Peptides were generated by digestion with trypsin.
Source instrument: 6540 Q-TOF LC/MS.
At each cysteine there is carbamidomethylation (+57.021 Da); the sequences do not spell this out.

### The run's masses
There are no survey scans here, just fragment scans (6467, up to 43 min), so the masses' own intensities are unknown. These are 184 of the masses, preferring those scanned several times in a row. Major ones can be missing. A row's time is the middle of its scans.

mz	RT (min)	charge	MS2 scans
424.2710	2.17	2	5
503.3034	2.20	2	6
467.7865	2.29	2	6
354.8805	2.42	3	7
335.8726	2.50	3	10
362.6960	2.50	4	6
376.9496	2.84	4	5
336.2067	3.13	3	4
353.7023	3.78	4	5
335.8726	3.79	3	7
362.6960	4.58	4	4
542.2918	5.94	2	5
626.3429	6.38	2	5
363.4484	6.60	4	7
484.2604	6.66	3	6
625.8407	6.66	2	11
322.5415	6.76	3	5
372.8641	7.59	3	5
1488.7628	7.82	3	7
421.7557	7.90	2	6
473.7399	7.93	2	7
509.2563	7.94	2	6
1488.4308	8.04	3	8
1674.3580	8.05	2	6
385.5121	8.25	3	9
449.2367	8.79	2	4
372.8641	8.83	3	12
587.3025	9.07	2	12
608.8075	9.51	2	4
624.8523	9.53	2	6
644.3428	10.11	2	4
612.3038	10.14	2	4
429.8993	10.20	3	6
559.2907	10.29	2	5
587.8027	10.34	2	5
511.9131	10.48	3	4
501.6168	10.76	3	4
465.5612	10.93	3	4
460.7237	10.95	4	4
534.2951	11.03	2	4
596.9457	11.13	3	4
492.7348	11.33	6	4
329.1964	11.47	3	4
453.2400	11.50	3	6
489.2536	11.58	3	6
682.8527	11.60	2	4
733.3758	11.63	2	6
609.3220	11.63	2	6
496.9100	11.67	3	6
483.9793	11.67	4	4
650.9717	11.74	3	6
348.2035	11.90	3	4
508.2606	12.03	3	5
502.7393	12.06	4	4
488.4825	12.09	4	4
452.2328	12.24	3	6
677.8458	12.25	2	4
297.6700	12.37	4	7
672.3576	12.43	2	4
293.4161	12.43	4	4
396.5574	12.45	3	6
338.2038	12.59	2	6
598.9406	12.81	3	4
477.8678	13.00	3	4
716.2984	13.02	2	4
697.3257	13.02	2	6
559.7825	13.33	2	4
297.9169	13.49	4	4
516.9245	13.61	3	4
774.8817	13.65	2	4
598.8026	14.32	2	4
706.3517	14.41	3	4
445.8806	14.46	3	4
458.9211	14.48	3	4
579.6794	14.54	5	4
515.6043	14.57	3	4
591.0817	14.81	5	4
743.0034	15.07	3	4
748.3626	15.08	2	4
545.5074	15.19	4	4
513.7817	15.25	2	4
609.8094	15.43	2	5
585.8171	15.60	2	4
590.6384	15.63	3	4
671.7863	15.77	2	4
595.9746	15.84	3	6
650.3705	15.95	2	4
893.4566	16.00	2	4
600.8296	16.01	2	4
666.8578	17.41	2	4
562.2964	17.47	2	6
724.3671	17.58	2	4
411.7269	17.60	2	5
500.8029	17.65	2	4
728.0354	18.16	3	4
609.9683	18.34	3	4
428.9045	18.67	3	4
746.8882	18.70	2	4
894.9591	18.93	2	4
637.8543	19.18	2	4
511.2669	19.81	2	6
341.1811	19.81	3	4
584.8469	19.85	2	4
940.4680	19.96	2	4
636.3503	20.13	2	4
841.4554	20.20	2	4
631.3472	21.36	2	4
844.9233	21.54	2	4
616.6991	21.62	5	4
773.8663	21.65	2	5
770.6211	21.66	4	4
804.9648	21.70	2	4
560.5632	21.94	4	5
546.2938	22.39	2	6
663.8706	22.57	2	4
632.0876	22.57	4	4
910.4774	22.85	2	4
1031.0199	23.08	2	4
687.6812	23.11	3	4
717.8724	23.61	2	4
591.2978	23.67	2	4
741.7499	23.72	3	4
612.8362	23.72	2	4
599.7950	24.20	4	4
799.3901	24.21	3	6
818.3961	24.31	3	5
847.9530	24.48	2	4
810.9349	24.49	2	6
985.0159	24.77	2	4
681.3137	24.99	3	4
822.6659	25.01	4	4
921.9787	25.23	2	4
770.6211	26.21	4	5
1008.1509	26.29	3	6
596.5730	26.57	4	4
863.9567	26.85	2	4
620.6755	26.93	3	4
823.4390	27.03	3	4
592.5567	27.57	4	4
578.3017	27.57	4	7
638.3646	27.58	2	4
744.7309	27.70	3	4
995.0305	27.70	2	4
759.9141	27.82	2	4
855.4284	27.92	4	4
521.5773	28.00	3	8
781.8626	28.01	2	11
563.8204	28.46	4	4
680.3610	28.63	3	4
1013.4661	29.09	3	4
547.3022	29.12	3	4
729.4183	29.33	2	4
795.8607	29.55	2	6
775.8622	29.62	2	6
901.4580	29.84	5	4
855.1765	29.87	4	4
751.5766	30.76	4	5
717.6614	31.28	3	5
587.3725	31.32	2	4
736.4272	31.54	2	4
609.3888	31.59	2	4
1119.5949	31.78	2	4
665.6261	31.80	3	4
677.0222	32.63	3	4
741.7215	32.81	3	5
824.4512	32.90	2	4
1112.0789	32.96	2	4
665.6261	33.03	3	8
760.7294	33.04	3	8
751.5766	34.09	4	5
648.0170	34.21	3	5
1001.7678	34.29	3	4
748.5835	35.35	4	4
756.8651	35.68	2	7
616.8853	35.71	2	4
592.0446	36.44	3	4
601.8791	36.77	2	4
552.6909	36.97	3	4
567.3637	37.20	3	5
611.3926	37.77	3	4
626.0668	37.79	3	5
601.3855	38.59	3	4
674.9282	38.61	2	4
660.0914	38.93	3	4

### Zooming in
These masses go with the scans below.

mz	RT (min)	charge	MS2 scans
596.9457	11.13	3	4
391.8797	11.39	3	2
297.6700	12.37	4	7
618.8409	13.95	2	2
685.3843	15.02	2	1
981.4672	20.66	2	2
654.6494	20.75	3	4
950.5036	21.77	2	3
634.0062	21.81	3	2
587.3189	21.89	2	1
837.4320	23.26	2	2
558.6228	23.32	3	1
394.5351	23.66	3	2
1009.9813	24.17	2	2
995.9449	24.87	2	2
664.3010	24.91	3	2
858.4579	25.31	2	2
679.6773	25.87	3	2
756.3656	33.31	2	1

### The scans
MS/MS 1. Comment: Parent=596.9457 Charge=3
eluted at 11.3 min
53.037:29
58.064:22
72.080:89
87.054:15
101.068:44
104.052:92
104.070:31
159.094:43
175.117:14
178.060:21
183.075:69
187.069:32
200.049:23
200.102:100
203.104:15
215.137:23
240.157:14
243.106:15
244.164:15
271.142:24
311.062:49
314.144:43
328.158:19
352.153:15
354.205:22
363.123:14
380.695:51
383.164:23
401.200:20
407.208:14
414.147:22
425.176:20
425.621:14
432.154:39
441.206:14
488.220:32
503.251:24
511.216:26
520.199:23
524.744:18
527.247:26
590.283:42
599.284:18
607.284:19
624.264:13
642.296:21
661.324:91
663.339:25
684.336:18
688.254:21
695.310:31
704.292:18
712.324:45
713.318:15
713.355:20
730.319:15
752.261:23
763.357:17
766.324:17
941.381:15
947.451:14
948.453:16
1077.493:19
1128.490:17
Top candidate: no reliable match

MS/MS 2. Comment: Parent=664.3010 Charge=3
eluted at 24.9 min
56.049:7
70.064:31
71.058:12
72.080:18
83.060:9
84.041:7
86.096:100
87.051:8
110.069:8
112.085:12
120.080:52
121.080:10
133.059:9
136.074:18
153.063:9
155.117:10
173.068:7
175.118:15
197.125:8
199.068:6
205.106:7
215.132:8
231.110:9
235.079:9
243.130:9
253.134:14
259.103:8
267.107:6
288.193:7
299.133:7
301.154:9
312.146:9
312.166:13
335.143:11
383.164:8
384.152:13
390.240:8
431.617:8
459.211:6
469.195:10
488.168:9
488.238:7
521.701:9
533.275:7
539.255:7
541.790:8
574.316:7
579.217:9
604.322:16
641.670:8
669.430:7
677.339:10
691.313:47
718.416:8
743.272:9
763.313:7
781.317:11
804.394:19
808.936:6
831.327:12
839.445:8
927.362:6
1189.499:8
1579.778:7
Top candidate: YYGGNEFIDQIENLCR
Certainty: 90%
Assigned peaks: 175.12 (y1), 335.14 (y2), 691.31 (y5), 804.39 (y6), 384.15 (b3), 831.33 (b7), 299.13 (a2), 86.10 (imm(L/I)), 112.09 (imm(R-17)), 120.08 (imm(F)), 136.07 (imm(Y))

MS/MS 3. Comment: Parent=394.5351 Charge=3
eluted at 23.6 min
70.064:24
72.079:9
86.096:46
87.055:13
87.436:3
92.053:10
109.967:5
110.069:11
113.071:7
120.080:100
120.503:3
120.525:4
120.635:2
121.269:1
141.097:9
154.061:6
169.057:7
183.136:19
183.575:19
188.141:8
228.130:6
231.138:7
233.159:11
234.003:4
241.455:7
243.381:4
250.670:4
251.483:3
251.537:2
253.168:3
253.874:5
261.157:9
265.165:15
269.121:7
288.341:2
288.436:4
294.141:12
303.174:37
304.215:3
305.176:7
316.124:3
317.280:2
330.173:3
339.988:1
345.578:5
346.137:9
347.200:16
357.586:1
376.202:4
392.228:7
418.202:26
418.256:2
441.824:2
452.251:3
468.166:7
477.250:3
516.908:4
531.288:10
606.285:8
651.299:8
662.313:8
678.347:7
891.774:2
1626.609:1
Top candidate: GGLFEFLDQR
Certainty: 95%
Assigned peaks: 303.17 (y2), 418.20 (y3), 531.29 (y4), 678.35 (y5), 228.13 (b3), 651.30 (b6), 87.06 (a2), 261.16 (internal-LF), 86.10 (imm(L/I)), 120.08 (imm(F))

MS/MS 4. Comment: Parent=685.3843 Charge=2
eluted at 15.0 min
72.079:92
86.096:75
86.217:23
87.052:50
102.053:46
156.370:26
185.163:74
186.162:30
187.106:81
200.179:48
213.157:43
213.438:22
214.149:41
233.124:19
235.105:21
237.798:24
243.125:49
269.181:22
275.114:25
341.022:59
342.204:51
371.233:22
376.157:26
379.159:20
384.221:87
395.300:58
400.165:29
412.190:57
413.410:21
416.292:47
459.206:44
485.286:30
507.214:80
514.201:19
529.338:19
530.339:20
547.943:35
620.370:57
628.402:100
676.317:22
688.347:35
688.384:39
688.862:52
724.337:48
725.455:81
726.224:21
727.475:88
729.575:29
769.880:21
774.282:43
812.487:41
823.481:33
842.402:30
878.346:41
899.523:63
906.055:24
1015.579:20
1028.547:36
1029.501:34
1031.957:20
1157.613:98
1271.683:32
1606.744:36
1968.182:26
Top candidate: VLEESSPVLVAAR
Certainty: 99%
Assigned peaks: 529.34 (y5), 628.40 (y6), 725.46 (y7), 812.49 (y8), 899.52 (y9), 1028.55 (y10), 1157.61 (y11), 213.16 (b2), 342.20 (b3), 724.34 (b7-18), 185.16 (a2), 459.21 (internal-LEES), 72.08 (imm(V)), 86.10 (imm(L/I)), 102.05 (imm(E))

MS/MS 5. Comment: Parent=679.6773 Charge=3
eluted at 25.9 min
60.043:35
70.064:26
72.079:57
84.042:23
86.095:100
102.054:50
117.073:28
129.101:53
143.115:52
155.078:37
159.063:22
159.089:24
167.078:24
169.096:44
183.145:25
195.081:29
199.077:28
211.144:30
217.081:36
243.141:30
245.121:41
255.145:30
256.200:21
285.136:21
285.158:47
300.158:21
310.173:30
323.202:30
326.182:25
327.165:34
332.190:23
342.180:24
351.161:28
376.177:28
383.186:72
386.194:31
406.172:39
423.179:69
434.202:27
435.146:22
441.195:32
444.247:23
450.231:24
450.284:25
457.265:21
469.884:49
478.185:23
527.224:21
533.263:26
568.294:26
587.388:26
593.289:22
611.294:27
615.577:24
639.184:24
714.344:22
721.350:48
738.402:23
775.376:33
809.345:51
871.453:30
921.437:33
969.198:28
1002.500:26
Top candidate: unidentified

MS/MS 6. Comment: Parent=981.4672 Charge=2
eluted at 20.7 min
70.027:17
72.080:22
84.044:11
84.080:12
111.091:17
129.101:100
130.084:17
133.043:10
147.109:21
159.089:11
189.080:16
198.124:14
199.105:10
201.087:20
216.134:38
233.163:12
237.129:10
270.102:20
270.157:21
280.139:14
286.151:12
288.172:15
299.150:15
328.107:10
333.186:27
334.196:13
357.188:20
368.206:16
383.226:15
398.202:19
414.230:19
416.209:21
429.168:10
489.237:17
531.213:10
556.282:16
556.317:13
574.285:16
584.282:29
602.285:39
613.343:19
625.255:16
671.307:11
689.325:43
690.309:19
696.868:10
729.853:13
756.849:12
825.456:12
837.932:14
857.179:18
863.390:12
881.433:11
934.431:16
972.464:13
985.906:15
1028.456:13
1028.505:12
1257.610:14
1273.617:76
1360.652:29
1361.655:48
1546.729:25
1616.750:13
Top candidate: EASKWSPELAAACEVWK
Certainty: 90%
Assigned peaks: 333.19 (y2), 934.43 (y8), 1273.62 (y11), 1360.65 (y12), 1546.73 (y13), 837.93 (y14(2+)), 881.43 (y15(2+)), 201.09 (b2), 416.21 (b4), 602.29 (b5), 689.33 (b6), 1028.51 (b9), 129.10 (y1-18), 130.08 (y1-17), 398.20 (b4-18), 584.28 (b5-18), 671.31 (b6-18), 756.85 (b14-18(2+)), 972.46 (precursor-18(2+)), 72.08 (imm(V)), 84.04 (imm(E-18)), 84.08 (imm(K-17)), 133.04 (imm(C(cam))), 159.09 (imm(W))

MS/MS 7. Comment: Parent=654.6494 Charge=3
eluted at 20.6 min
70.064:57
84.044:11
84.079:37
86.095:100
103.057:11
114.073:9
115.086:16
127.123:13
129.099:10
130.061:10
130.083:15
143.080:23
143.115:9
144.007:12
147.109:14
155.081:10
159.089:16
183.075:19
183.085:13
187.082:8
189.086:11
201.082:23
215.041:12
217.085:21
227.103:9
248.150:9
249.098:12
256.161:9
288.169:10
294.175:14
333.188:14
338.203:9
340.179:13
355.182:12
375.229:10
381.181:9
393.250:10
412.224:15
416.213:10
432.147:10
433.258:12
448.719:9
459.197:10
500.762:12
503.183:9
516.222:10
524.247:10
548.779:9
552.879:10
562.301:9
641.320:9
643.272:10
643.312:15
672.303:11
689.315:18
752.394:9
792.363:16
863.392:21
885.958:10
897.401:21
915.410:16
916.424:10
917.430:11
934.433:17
The same neutral mass as scan 6, in a different charge state and at about the same time. Recurring here: scan 6's b2, b4, b6, y2 and y8.
Top candidate: EASKWSPELAAACEVWK
Certainty: 90%
Assigned peaks: 147.11 (y1), 333.19 (y2), 792.36 (y6), 863.39 (y7), 934.43 (y8), 201.08 (b2), 416.21 (b4), 689.32 (b6), 915.41 (b8), 129.10 (y1-18), 130.08 (y1-17), 916.42 (y8-18), 183.08 (b2-18), 897.40 (b8-18), 256.16 (internal-LAA), 432.15 (internal-AACE), 70.06 (imm(P)), 84.04 (imm(E-18)), 84.08 (imm(K-17)), 86.10 (imm(L/I)), 159.09 (imm(W)), 917.43 (y8-18 13C)

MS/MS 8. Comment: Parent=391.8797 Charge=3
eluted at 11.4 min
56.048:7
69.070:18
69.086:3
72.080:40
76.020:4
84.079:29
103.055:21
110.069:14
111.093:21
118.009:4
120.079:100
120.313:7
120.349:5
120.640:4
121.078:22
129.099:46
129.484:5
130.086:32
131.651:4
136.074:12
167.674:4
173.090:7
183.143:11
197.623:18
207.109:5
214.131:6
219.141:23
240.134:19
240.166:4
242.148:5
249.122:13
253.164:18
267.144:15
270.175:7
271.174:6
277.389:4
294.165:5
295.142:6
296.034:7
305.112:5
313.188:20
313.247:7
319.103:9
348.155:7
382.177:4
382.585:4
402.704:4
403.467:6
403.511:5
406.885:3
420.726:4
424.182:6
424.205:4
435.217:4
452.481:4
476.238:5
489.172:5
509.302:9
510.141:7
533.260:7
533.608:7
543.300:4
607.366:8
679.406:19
Top candidate: no reliable match

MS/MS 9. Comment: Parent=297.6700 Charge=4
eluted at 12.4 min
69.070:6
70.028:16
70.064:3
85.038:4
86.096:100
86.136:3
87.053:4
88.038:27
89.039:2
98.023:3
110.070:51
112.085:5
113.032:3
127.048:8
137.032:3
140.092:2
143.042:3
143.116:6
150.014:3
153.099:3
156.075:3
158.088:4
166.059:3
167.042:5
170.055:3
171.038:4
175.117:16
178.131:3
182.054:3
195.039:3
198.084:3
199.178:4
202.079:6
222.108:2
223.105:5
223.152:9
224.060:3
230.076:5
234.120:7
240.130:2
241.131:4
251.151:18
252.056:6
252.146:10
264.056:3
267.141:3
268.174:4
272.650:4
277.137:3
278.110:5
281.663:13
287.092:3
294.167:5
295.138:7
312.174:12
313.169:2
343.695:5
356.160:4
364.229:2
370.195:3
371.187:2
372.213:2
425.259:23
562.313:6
Top candidate: DNGLLLHIHR
Certainty: 95%
Assigned peaks: 175.12 (y1), 312.17 (y2), 425.26 (y3), 562.31 (y4), 281.66 (y4(2+)), 230.08 (b2), 287.09 (b3), 158.09 (y1-17), 294.17 (y2-18), 88.04 (a1), 202.08 (a2), 223.15 (internal-LH-28), 251.15 (internal-LH), 364.23 (internal-LLH), 86.10 (imm(L/I)), 110.07 (imm(H)), 112.09 (imm(R-17))

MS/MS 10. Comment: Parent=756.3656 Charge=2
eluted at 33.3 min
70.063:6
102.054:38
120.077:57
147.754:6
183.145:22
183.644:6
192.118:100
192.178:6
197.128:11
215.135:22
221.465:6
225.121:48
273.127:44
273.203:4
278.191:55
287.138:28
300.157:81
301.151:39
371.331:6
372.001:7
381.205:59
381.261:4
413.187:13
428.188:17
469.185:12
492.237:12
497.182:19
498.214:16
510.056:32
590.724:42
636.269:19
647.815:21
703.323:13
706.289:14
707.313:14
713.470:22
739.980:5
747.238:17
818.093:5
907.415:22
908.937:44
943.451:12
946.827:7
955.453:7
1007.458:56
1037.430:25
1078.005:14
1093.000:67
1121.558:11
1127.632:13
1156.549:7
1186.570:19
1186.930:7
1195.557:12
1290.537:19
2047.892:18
Top candidate: THSRSGTLDSGHTR
Certainty: 60%
Not ruled out: anything else (prob. 40%)
Assigned peaks: 943.45 (y9), 1186.57 (y11), 955.45 (b9)

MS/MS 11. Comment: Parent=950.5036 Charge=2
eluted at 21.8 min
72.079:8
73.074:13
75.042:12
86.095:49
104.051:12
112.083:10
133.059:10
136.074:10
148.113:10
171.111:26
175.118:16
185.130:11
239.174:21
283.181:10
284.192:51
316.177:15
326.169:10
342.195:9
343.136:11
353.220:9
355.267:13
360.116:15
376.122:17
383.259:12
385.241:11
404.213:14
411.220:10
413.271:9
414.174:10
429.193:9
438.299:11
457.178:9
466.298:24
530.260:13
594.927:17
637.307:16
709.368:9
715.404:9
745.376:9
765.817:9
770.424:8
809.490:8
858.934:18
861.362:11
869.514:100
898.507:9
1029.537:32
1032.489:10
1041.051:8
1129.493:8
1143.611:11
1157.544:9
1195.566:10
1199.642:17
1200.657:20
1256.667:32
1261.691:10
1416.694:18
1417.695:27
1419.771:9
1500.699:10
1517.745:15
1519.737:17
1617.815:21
Top candidate: VAIVTCGGLCPGLNTVIR
Certainty: 99%
Assigned peaks: 175.12 (y1), 869.51 (y8), 1029.54 (y9), 1199.64 (y11), 1256.67 (y12), 1416.69 (y13), 1517.75 (y14), 171.11 (b2), 284.19 (b3), 383.26 (b4), 1500.70 (y14-17), 466.30 (b5-18), 355.27 (a4), 376.12 (internal-TCGG), 385.24 (internal-AIVT), 72.08 (imm(V)), 86.10 (imm(L/I)), 1417.70 (y13 13C)

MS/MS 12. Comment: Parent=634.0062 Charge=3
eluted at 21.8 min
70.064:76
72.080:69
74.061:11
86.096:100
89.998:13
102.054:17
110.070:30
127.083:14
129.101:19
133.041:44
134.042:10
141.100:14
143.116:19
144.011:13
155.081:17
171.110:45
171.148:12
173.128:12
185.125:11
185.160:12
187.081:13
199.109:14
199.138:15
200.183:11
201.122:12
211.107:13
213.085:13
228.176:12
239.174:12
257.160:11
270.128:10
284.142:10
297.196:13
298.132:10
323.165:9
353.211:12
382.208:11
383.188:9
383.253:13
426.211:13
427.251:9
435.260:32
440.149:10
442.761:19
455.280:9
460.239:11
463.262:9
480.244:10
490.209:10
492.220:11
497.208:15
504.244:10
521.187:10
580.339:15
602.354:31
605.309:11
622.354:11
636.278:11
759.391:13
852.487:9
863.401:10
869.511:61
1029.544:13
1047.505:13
The same neutral mass as scan 11, at another charge and at about the same time. Recurring here: scan 11's b2, y8 and y9.
Top candidate: VAIVTCGGLCPGLNTVIR
Certainty: 90%
Assigned peaks: 602.35 (y5), 869.51 (y8), 435.26 (y8(2+)), 1029.54 (y9), 759.39 (y14(2+)), 171.11 (b2), 852.49 (y8-17), 143.12 (a2), 155.08 (internal-PG), 173.13 (internal-VT-28), 185.13 (internal-AI), 201.12 (internal-VT), 382.21 (internal-PGLN), 70.06 (imm(P)), 72.08 (imm(V)), 86.10 (imm(L/I)), 133.04 (imm(C(cam)))

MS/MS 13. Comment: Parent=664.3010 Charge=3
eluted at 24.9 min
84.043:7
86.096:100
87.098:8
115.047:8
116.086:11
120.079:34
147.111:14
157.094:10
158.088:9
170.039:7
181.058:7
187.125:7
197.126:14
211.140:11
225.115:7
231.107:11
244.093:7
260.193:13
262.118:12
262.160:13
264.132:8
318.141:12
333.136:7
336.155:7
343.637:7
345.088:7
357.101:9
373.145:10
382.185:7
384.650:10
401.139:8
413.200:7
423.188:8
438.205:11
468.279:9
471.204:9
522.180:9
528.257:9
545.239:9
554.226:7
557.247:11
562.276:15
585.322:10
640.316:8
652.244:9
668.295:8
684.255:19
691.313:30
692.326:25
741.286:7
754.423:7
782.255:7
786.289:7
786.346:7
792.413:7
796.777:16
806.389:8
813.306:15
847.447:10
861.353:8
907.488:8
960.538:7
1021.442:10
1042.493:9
Top candidate: YYGGNEFIDQIENLCR
Certainty: 60%
Not ruled out: anything else (prob. 40%)
Assigned peaks: 562.28 (y4), 691.31 (y5), 684.26 (b6), 545.24 (y4-17), 813.31 (b7-18), 84.04 (imm(E-18)), 86.10 (imm(L/I)), 120.08 (imm(F)), 87.10 (imm(L/I) 13C)

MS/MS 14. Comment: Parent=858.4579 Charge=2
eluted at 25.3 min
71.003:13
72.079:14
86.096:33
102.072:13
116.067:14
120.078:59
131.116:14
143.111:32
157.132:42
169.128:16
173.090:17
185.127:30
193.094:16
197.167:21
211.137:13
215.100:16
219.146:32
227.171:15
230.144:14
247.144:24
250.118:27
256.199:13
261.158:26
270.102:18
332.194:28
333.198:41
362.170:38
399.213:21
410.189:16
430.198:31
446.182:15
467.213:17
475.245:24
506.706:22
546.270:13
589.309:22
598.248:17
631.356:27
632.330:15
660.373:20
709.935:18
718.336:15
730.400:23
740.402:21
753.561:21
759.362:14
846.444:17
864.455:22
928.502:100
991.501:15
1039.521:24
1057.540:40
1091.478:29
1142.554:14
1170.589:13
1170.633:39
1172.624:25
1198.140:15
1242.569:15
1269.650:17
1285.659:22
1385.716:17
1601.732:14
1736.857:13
Top candidate: ALFVDLEPTVIDEVR
Certainty: 99%
Assigned peaks: 730.40 (y6), 928.50 (y8), 1057.54 (y9), 1170.63 (y10), 1285.66 (y11), 185.13 (b2), 332.19 (b3), 1039.52 (y9-18), 157.13 (a2), 362.17 (internal-FVD), 72.08 (imm(V)), 86.10 (imm(L/I)), 120.08 (imm(F))

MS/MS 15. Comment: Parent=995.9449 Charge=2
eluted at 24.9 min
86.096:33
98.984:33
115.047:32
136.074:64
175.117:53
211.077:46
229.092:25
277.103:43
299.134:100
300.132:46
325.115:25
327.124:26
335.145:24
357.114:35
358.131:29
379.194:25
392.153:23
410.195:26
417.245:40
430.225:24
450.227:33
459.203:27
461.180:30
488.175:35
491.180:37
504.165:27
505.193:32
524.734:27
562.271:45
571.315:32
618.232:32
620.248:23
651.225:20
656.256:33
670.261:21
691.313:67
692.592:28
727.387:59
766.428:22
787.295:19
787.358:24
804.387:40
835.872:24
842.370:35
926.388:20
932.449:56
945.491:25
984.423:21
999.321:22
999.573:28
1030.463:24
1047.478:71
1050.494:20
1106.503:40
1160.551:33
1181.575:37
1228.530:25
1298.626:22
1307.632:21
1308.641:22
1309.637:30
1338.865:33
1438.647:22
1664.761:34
Same neutral mass as scan 2, at another charge and at about the same time. Shared peaks include scan 2's y1, y2, y5 and y6.
Top candidate: YYGGNEFIDQIENLCR
Certainty: 99%
Assigned peaks: 175.12 (y1), 335.15 (y2), 562.27 (y4), 691.31 (y5), 804.39 (y6), 932.45 (y7), 1047.48 (y8), 1160.55 (y9), 1307.63 (y10), 1664.76 (y14), 327.12 (b2), 787.36 (y6-17), 1030.46 (y8-17), 926.39 (b8-18), 299.13 (a2), 229.09 (internal-GGN), 358.13 (internal-GGNE), 392.15 (internal-YGGN), 86.10 (imm(L/I)), 136.07 (imm(Y)), 1308.64 (y10 13C), 1309.64 (y10 13C2)

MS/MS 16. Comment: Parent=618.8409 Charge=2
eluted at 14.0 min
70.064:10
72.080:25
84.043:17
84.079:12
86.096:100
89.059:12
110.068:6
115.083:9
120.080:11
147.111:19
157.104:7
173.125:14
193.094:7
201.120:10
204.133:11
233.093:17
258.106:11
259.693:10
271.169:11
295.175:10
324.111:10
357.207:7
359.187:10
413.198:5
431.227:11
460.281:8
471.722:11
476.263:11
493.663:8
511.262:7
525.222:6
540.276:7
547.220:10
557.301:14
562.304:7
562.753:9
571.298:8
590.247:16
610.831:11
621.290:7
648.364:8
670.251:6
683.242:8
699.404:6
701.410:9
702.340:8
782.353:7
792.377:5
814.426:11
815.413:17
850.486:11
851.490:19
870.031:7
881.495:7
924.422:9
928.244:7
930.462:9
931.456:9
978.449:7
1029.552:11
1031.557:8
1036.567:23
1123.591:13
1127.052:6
Top candidate: ISGEALKDLYK
Certainty: 99%
Assigned peaks: 147.11 (y1), 850.49 (y7), 1036.57 (y9), 1123.59 (y10), 562.30 (y10(2+)), 201.12 (b2), 571.30 (b6), 699.40 (b7), 814.43 (b8), 648.36 (y5-18), 173.13 (a2), 258.11 (internal-GEA), 84.04 (imm(E-18)), 84.08 (imm(K-17)), 86.10 (imm(L/I))

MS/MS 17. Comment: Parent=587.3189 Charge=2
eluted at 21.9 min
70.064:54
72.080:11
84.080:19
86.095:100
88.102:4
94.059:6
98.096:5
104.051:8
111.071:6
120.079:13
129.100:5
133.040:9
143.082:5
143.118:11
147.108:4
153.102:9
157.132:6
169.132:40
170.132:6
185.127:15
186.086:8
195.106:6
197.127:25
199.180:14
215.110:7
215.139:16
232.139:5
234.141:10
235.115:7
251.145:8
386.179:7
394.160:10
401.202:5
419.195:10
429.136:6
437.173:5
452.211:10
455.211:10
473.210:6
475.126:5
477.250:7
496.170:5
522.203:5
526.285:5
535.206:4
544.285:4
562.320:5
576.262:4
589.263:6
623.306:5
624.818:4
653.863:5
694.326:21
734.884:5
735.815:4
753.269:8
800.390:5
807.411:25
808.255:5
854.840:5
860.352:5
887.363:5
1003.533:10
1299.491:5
Top candidate: GIPVLGFSPMR
Certainty: 85%
Not ruled out: anything else (prob. 15%)
Assigned peaks: 694.33 (y6), 807.41 (y7), 1003.53 (y9), 386.18 (y3-17), 473.21 (y4-17), 153.10 (b2-18), 143.12 (a2), 169.13 (internal-PV-28), 197.13 (internal-PV), 70.06 (imm(P)), 72.08 (imm(V)), 86.10 (imm(L/I)), 104.05 (imm(M)), 120.08 (imm(F))

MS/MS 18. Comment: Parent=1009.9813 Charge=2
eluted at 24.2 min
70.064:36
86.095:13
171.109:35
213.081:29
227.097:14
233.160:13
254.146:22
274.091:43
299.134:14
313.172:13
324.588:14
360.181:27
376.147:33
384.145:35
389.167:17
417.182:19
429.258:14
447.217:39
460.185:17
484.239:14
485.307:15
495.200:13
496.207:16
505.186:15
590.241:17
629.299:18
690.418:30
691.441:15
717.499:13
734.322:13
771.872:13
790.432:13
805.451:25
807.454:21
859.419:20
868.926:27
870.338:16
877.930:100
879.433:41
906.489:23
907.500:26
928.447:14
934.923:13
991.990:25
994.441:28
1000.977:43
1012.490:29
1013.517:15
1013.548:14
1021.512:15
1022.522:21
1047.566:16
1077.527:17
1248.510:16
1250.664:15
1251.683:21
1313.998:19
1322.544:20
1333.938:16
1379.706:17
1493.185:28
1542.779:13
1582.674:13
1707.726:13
Top candidate: YTPDYETKDTDILAAFR
Certainty: 99%
Assigned peaks: 690.42 (y6), 805.45 (y7), 906.49 (y8), 1021.51 (y9), 1250.66 (y11), 1379.71 (y12), 1542.78 (y13), 771.87 (y13(2+)), 877.93 (y15(2+)), 928.45 (y16(2+)), 870.34 (b7), 868.93 (y15-18(2+)), 1000.98 (precursor-18(2+)), 376.15 (internal-PDY), 505.19 (internal-PDYE), 70.06 (imm(P)), 86.10 (imm(L/I)), 907.50 (y8 13C)

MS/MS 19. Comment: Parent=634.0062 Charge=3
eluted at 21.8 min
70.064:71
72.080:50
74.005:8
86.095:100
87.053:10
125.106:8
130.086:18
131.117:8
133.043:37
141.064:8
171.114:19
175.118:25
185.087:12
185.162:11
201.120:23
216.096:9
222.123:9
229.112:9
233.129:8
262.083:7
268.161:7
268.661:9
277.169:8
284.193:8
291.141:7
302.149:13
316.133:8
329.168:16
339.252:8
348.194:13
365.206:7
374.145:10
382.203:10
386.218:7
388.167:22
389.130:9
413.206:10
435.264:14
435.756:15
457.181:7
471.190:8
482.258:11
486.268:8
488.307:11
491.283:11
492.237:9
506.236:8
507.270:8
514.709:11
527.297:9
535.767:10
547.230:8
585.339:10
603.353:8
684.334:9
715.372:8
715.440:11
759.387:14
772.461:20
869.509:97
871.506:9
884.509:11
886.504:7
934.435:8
Same precursor as scan 12 and at about the same time. Recurring here: scan 12's b2, y8, y8(2+) and y14(2+).
Top candidate: VAIVTCGGLCPGLNTVIR
Certainty: 90%
Assigned peaks: 175.12 (y1), 488.31 (y4), 715.44 (y6), 772.46 (y7), 869.51 (y8), 435.26 (y8(2+)), 759.39 (y14(2+)), 171.11 (b2), 284.19 (b3), 585.34 (y5-17), 201.12 (internal-VT), 216.10 (internal-NT), 262.08 (internal-TC), 382.20 (internal-PGLN), 70.06 (imm(P)), 72.08 (imm(V)), 86.10 (imm(L/I)), 133.04 (imm(C(cam)))

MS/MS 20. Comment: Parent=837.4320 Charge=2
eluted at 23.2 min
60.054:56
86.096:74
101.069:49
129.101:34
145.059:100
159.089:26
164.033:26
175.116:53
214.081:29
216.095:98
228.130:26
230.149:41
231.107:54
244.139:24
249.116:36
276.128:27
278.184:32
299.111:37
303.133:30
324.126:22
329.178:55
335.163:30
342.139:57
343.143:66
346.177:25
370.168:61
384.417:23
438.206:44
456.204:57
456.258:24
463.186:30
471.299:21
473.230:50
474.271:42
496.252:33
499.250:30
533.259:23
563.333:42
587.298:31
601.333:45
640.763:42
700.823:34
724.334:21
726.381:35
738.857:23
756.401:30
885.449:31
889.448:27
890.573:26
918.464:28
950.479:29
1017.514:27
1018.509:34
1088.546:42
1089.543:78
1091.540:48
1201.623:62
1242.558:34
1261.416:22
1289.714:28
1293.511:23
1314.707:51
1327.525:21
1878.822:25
Top candidate: GSSQIIAQYYQFIR
Certainty: 99%
Assigned peaks: 175.12 (y1), 563.33 (y4), 726.38 (y5), 889.45 (y6), 1017.51 (y7), 1088.55 (y8), 1201.62 (y9), 1314.71 (y10), 145.06 (b2), 473.23 (b5), 756.40 (y12-18(2+)), 214.08 (b3-18), 342.14 (b4-18), 456.20 (b5-17), 329.18 (internal-SQI), 86.10 (imm(L/I)), 101.07 (imm(Q)), 1018.51 (y7 13C)

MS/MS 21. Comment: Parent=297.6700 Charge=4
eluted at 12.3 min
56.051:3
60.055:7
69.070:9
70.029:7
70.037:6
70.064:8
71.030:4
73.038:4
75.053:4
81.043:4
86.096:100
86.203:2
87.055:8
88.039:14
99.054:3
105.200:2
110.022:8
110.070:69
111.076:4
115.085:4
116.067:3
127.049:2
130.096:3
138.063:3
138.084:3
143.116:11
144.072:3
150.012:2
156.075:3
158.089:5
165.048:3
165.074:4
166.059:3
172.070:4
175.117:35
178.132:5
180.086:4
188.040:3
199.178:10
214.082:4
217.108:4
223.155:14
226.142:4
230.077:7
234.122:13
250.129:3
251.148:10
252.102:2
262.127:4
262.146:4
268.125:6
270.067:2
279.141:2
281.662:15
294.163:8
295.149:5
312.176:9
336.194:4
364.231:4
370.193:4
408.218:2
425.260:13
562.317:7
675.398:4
Same precursor as scan 9 and at about the same time. The peaks in common include that scan's b2, y1, y2, y3, y4 and y4(2+).
Top candidate: DNGLLLHIHR
Certainty: 99%
Assigned peaks: 175.12 (y1), 312.18 (y2), 425.26 (y3), 562.32 (y4), 281.66 (y4(2+)), 675.40 (y5), 230.08 (b2), 158.09 (y1-17), 294.16 (y2-18), 295.15 (y2-17), 270.07 (b3-17), 88.04 (a1), 172.07 (internal-NG), 223.16 (internal-LH-28), 251.15 (internal-LH), 364.23 (internal-LLH), 86.10 (imm(L/I)), 87.06 (imm(N)), 110.07 (imm(H))

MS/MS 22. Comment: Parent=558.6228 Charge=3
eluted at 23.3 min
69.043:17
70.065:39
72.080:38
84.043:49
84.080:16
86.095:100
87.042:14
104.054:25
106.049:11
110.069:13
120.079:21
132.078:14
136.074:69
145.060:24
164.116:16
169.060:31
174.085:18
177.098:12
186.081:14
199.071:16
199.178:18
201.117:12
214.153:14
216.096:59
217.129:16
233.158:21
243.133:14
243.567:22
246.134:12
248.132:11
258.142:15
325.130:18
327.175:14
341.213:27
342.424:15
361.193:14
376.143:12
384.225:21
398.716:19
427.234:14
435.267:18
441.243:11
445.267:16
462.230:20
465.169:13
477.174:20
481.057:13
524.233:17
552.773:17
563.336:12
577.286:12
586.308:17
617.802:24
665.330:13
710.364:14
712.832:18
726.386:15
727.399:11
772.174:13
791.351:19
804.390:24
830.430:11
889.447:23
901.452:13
The same neutral mass as scan 20, in a different charge state and at about the same time. The peaks in common include scan 20's b2, y5 and y6.
Top candidate: GSSQIIAQYYQFIR
Certainty: 90%
Assigned peaks: 435.27 (y3), 726.39 (y5), 889.45 (y6), 145.06 (b2), 586.31 (b6), 84.04 (imm(Q-17)), 86.10 (imm(L/I)), 120.08 (imm(F)), 136.07 (imm(Y))

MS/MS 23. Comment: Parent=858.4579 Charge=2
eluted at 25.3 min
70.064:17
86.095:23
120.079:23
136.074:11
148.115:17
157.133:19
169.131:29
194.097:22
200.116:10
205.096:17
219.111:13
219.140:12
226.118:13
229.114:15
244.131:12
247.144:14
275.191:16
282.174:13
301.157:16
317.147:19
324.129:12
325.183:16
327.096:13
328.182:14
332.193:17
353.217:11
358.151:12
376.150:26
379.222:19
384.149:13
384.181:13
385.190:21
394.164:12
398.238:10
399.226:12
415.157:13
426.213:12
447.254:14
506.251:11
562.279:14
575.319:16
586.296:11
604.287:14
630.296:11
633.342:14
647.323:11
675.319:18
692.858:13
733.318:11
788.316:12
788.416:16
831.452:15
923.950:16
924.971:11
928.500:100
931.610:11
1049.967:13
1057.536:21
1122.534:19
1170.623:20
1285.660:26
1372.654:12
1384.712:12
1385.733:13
Same precursor as scan 14 and at about the same time. The peaks in common include that scan's b3, y8, y9, y10 and y11.
Top candidate: ALFVDLEPTVIDEVR
Certainty: 90%
Assigned peaks: 831.45 (y7), 928.50 (y8), 1057.54 (y9), 1170.62 (y10), 1285.66 (y11), 1384.71 (y12), 692.86 (y12(2+)), 332.19 (b3), 788.42 (b7), 157.13 (a2), 328.18 (internal-VDL), 70.06 (imm(P)), 86.10 (imm(L/I)), 120.08 (imm(F))

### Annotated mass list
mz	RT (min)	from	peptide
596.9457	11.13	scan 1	unassigned
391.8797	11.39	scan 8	unassigned
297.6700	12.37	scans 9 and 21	DNGLLLHIHR
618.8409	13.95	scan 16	ISGEALKDLYK
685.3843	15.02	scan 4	VLEESSPVLVAAR
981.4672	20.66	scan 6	EASKWSPELAAACEVWK
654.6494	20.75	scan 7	EASKWSPELAAACEVWK
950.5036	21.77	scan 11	VAIVTCGGLCPGLNTVIR
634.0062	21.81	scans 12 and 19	VAIVTCGGLCPGLNTVIR
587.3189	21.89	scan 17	GIPVLGFSPMR
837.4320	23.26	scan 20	GSSQIIAQYYQFIR
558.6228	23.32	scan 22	GSSQIIAQYYQFIR
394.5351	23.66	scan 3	GGLFEFLDQR
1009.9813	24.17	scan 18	YTPDYETKDTDILAAFR
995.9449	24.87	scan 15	YYGGNEFIDQIENLCR
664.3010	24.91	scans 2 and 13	YYGGNEFIDQIENLCR
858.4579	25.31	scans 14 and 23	ALFVDLEPTVIDEVR
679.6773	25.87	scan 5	unassigned
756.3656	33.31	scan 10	THSRSGTLDSGHTR (uncertain)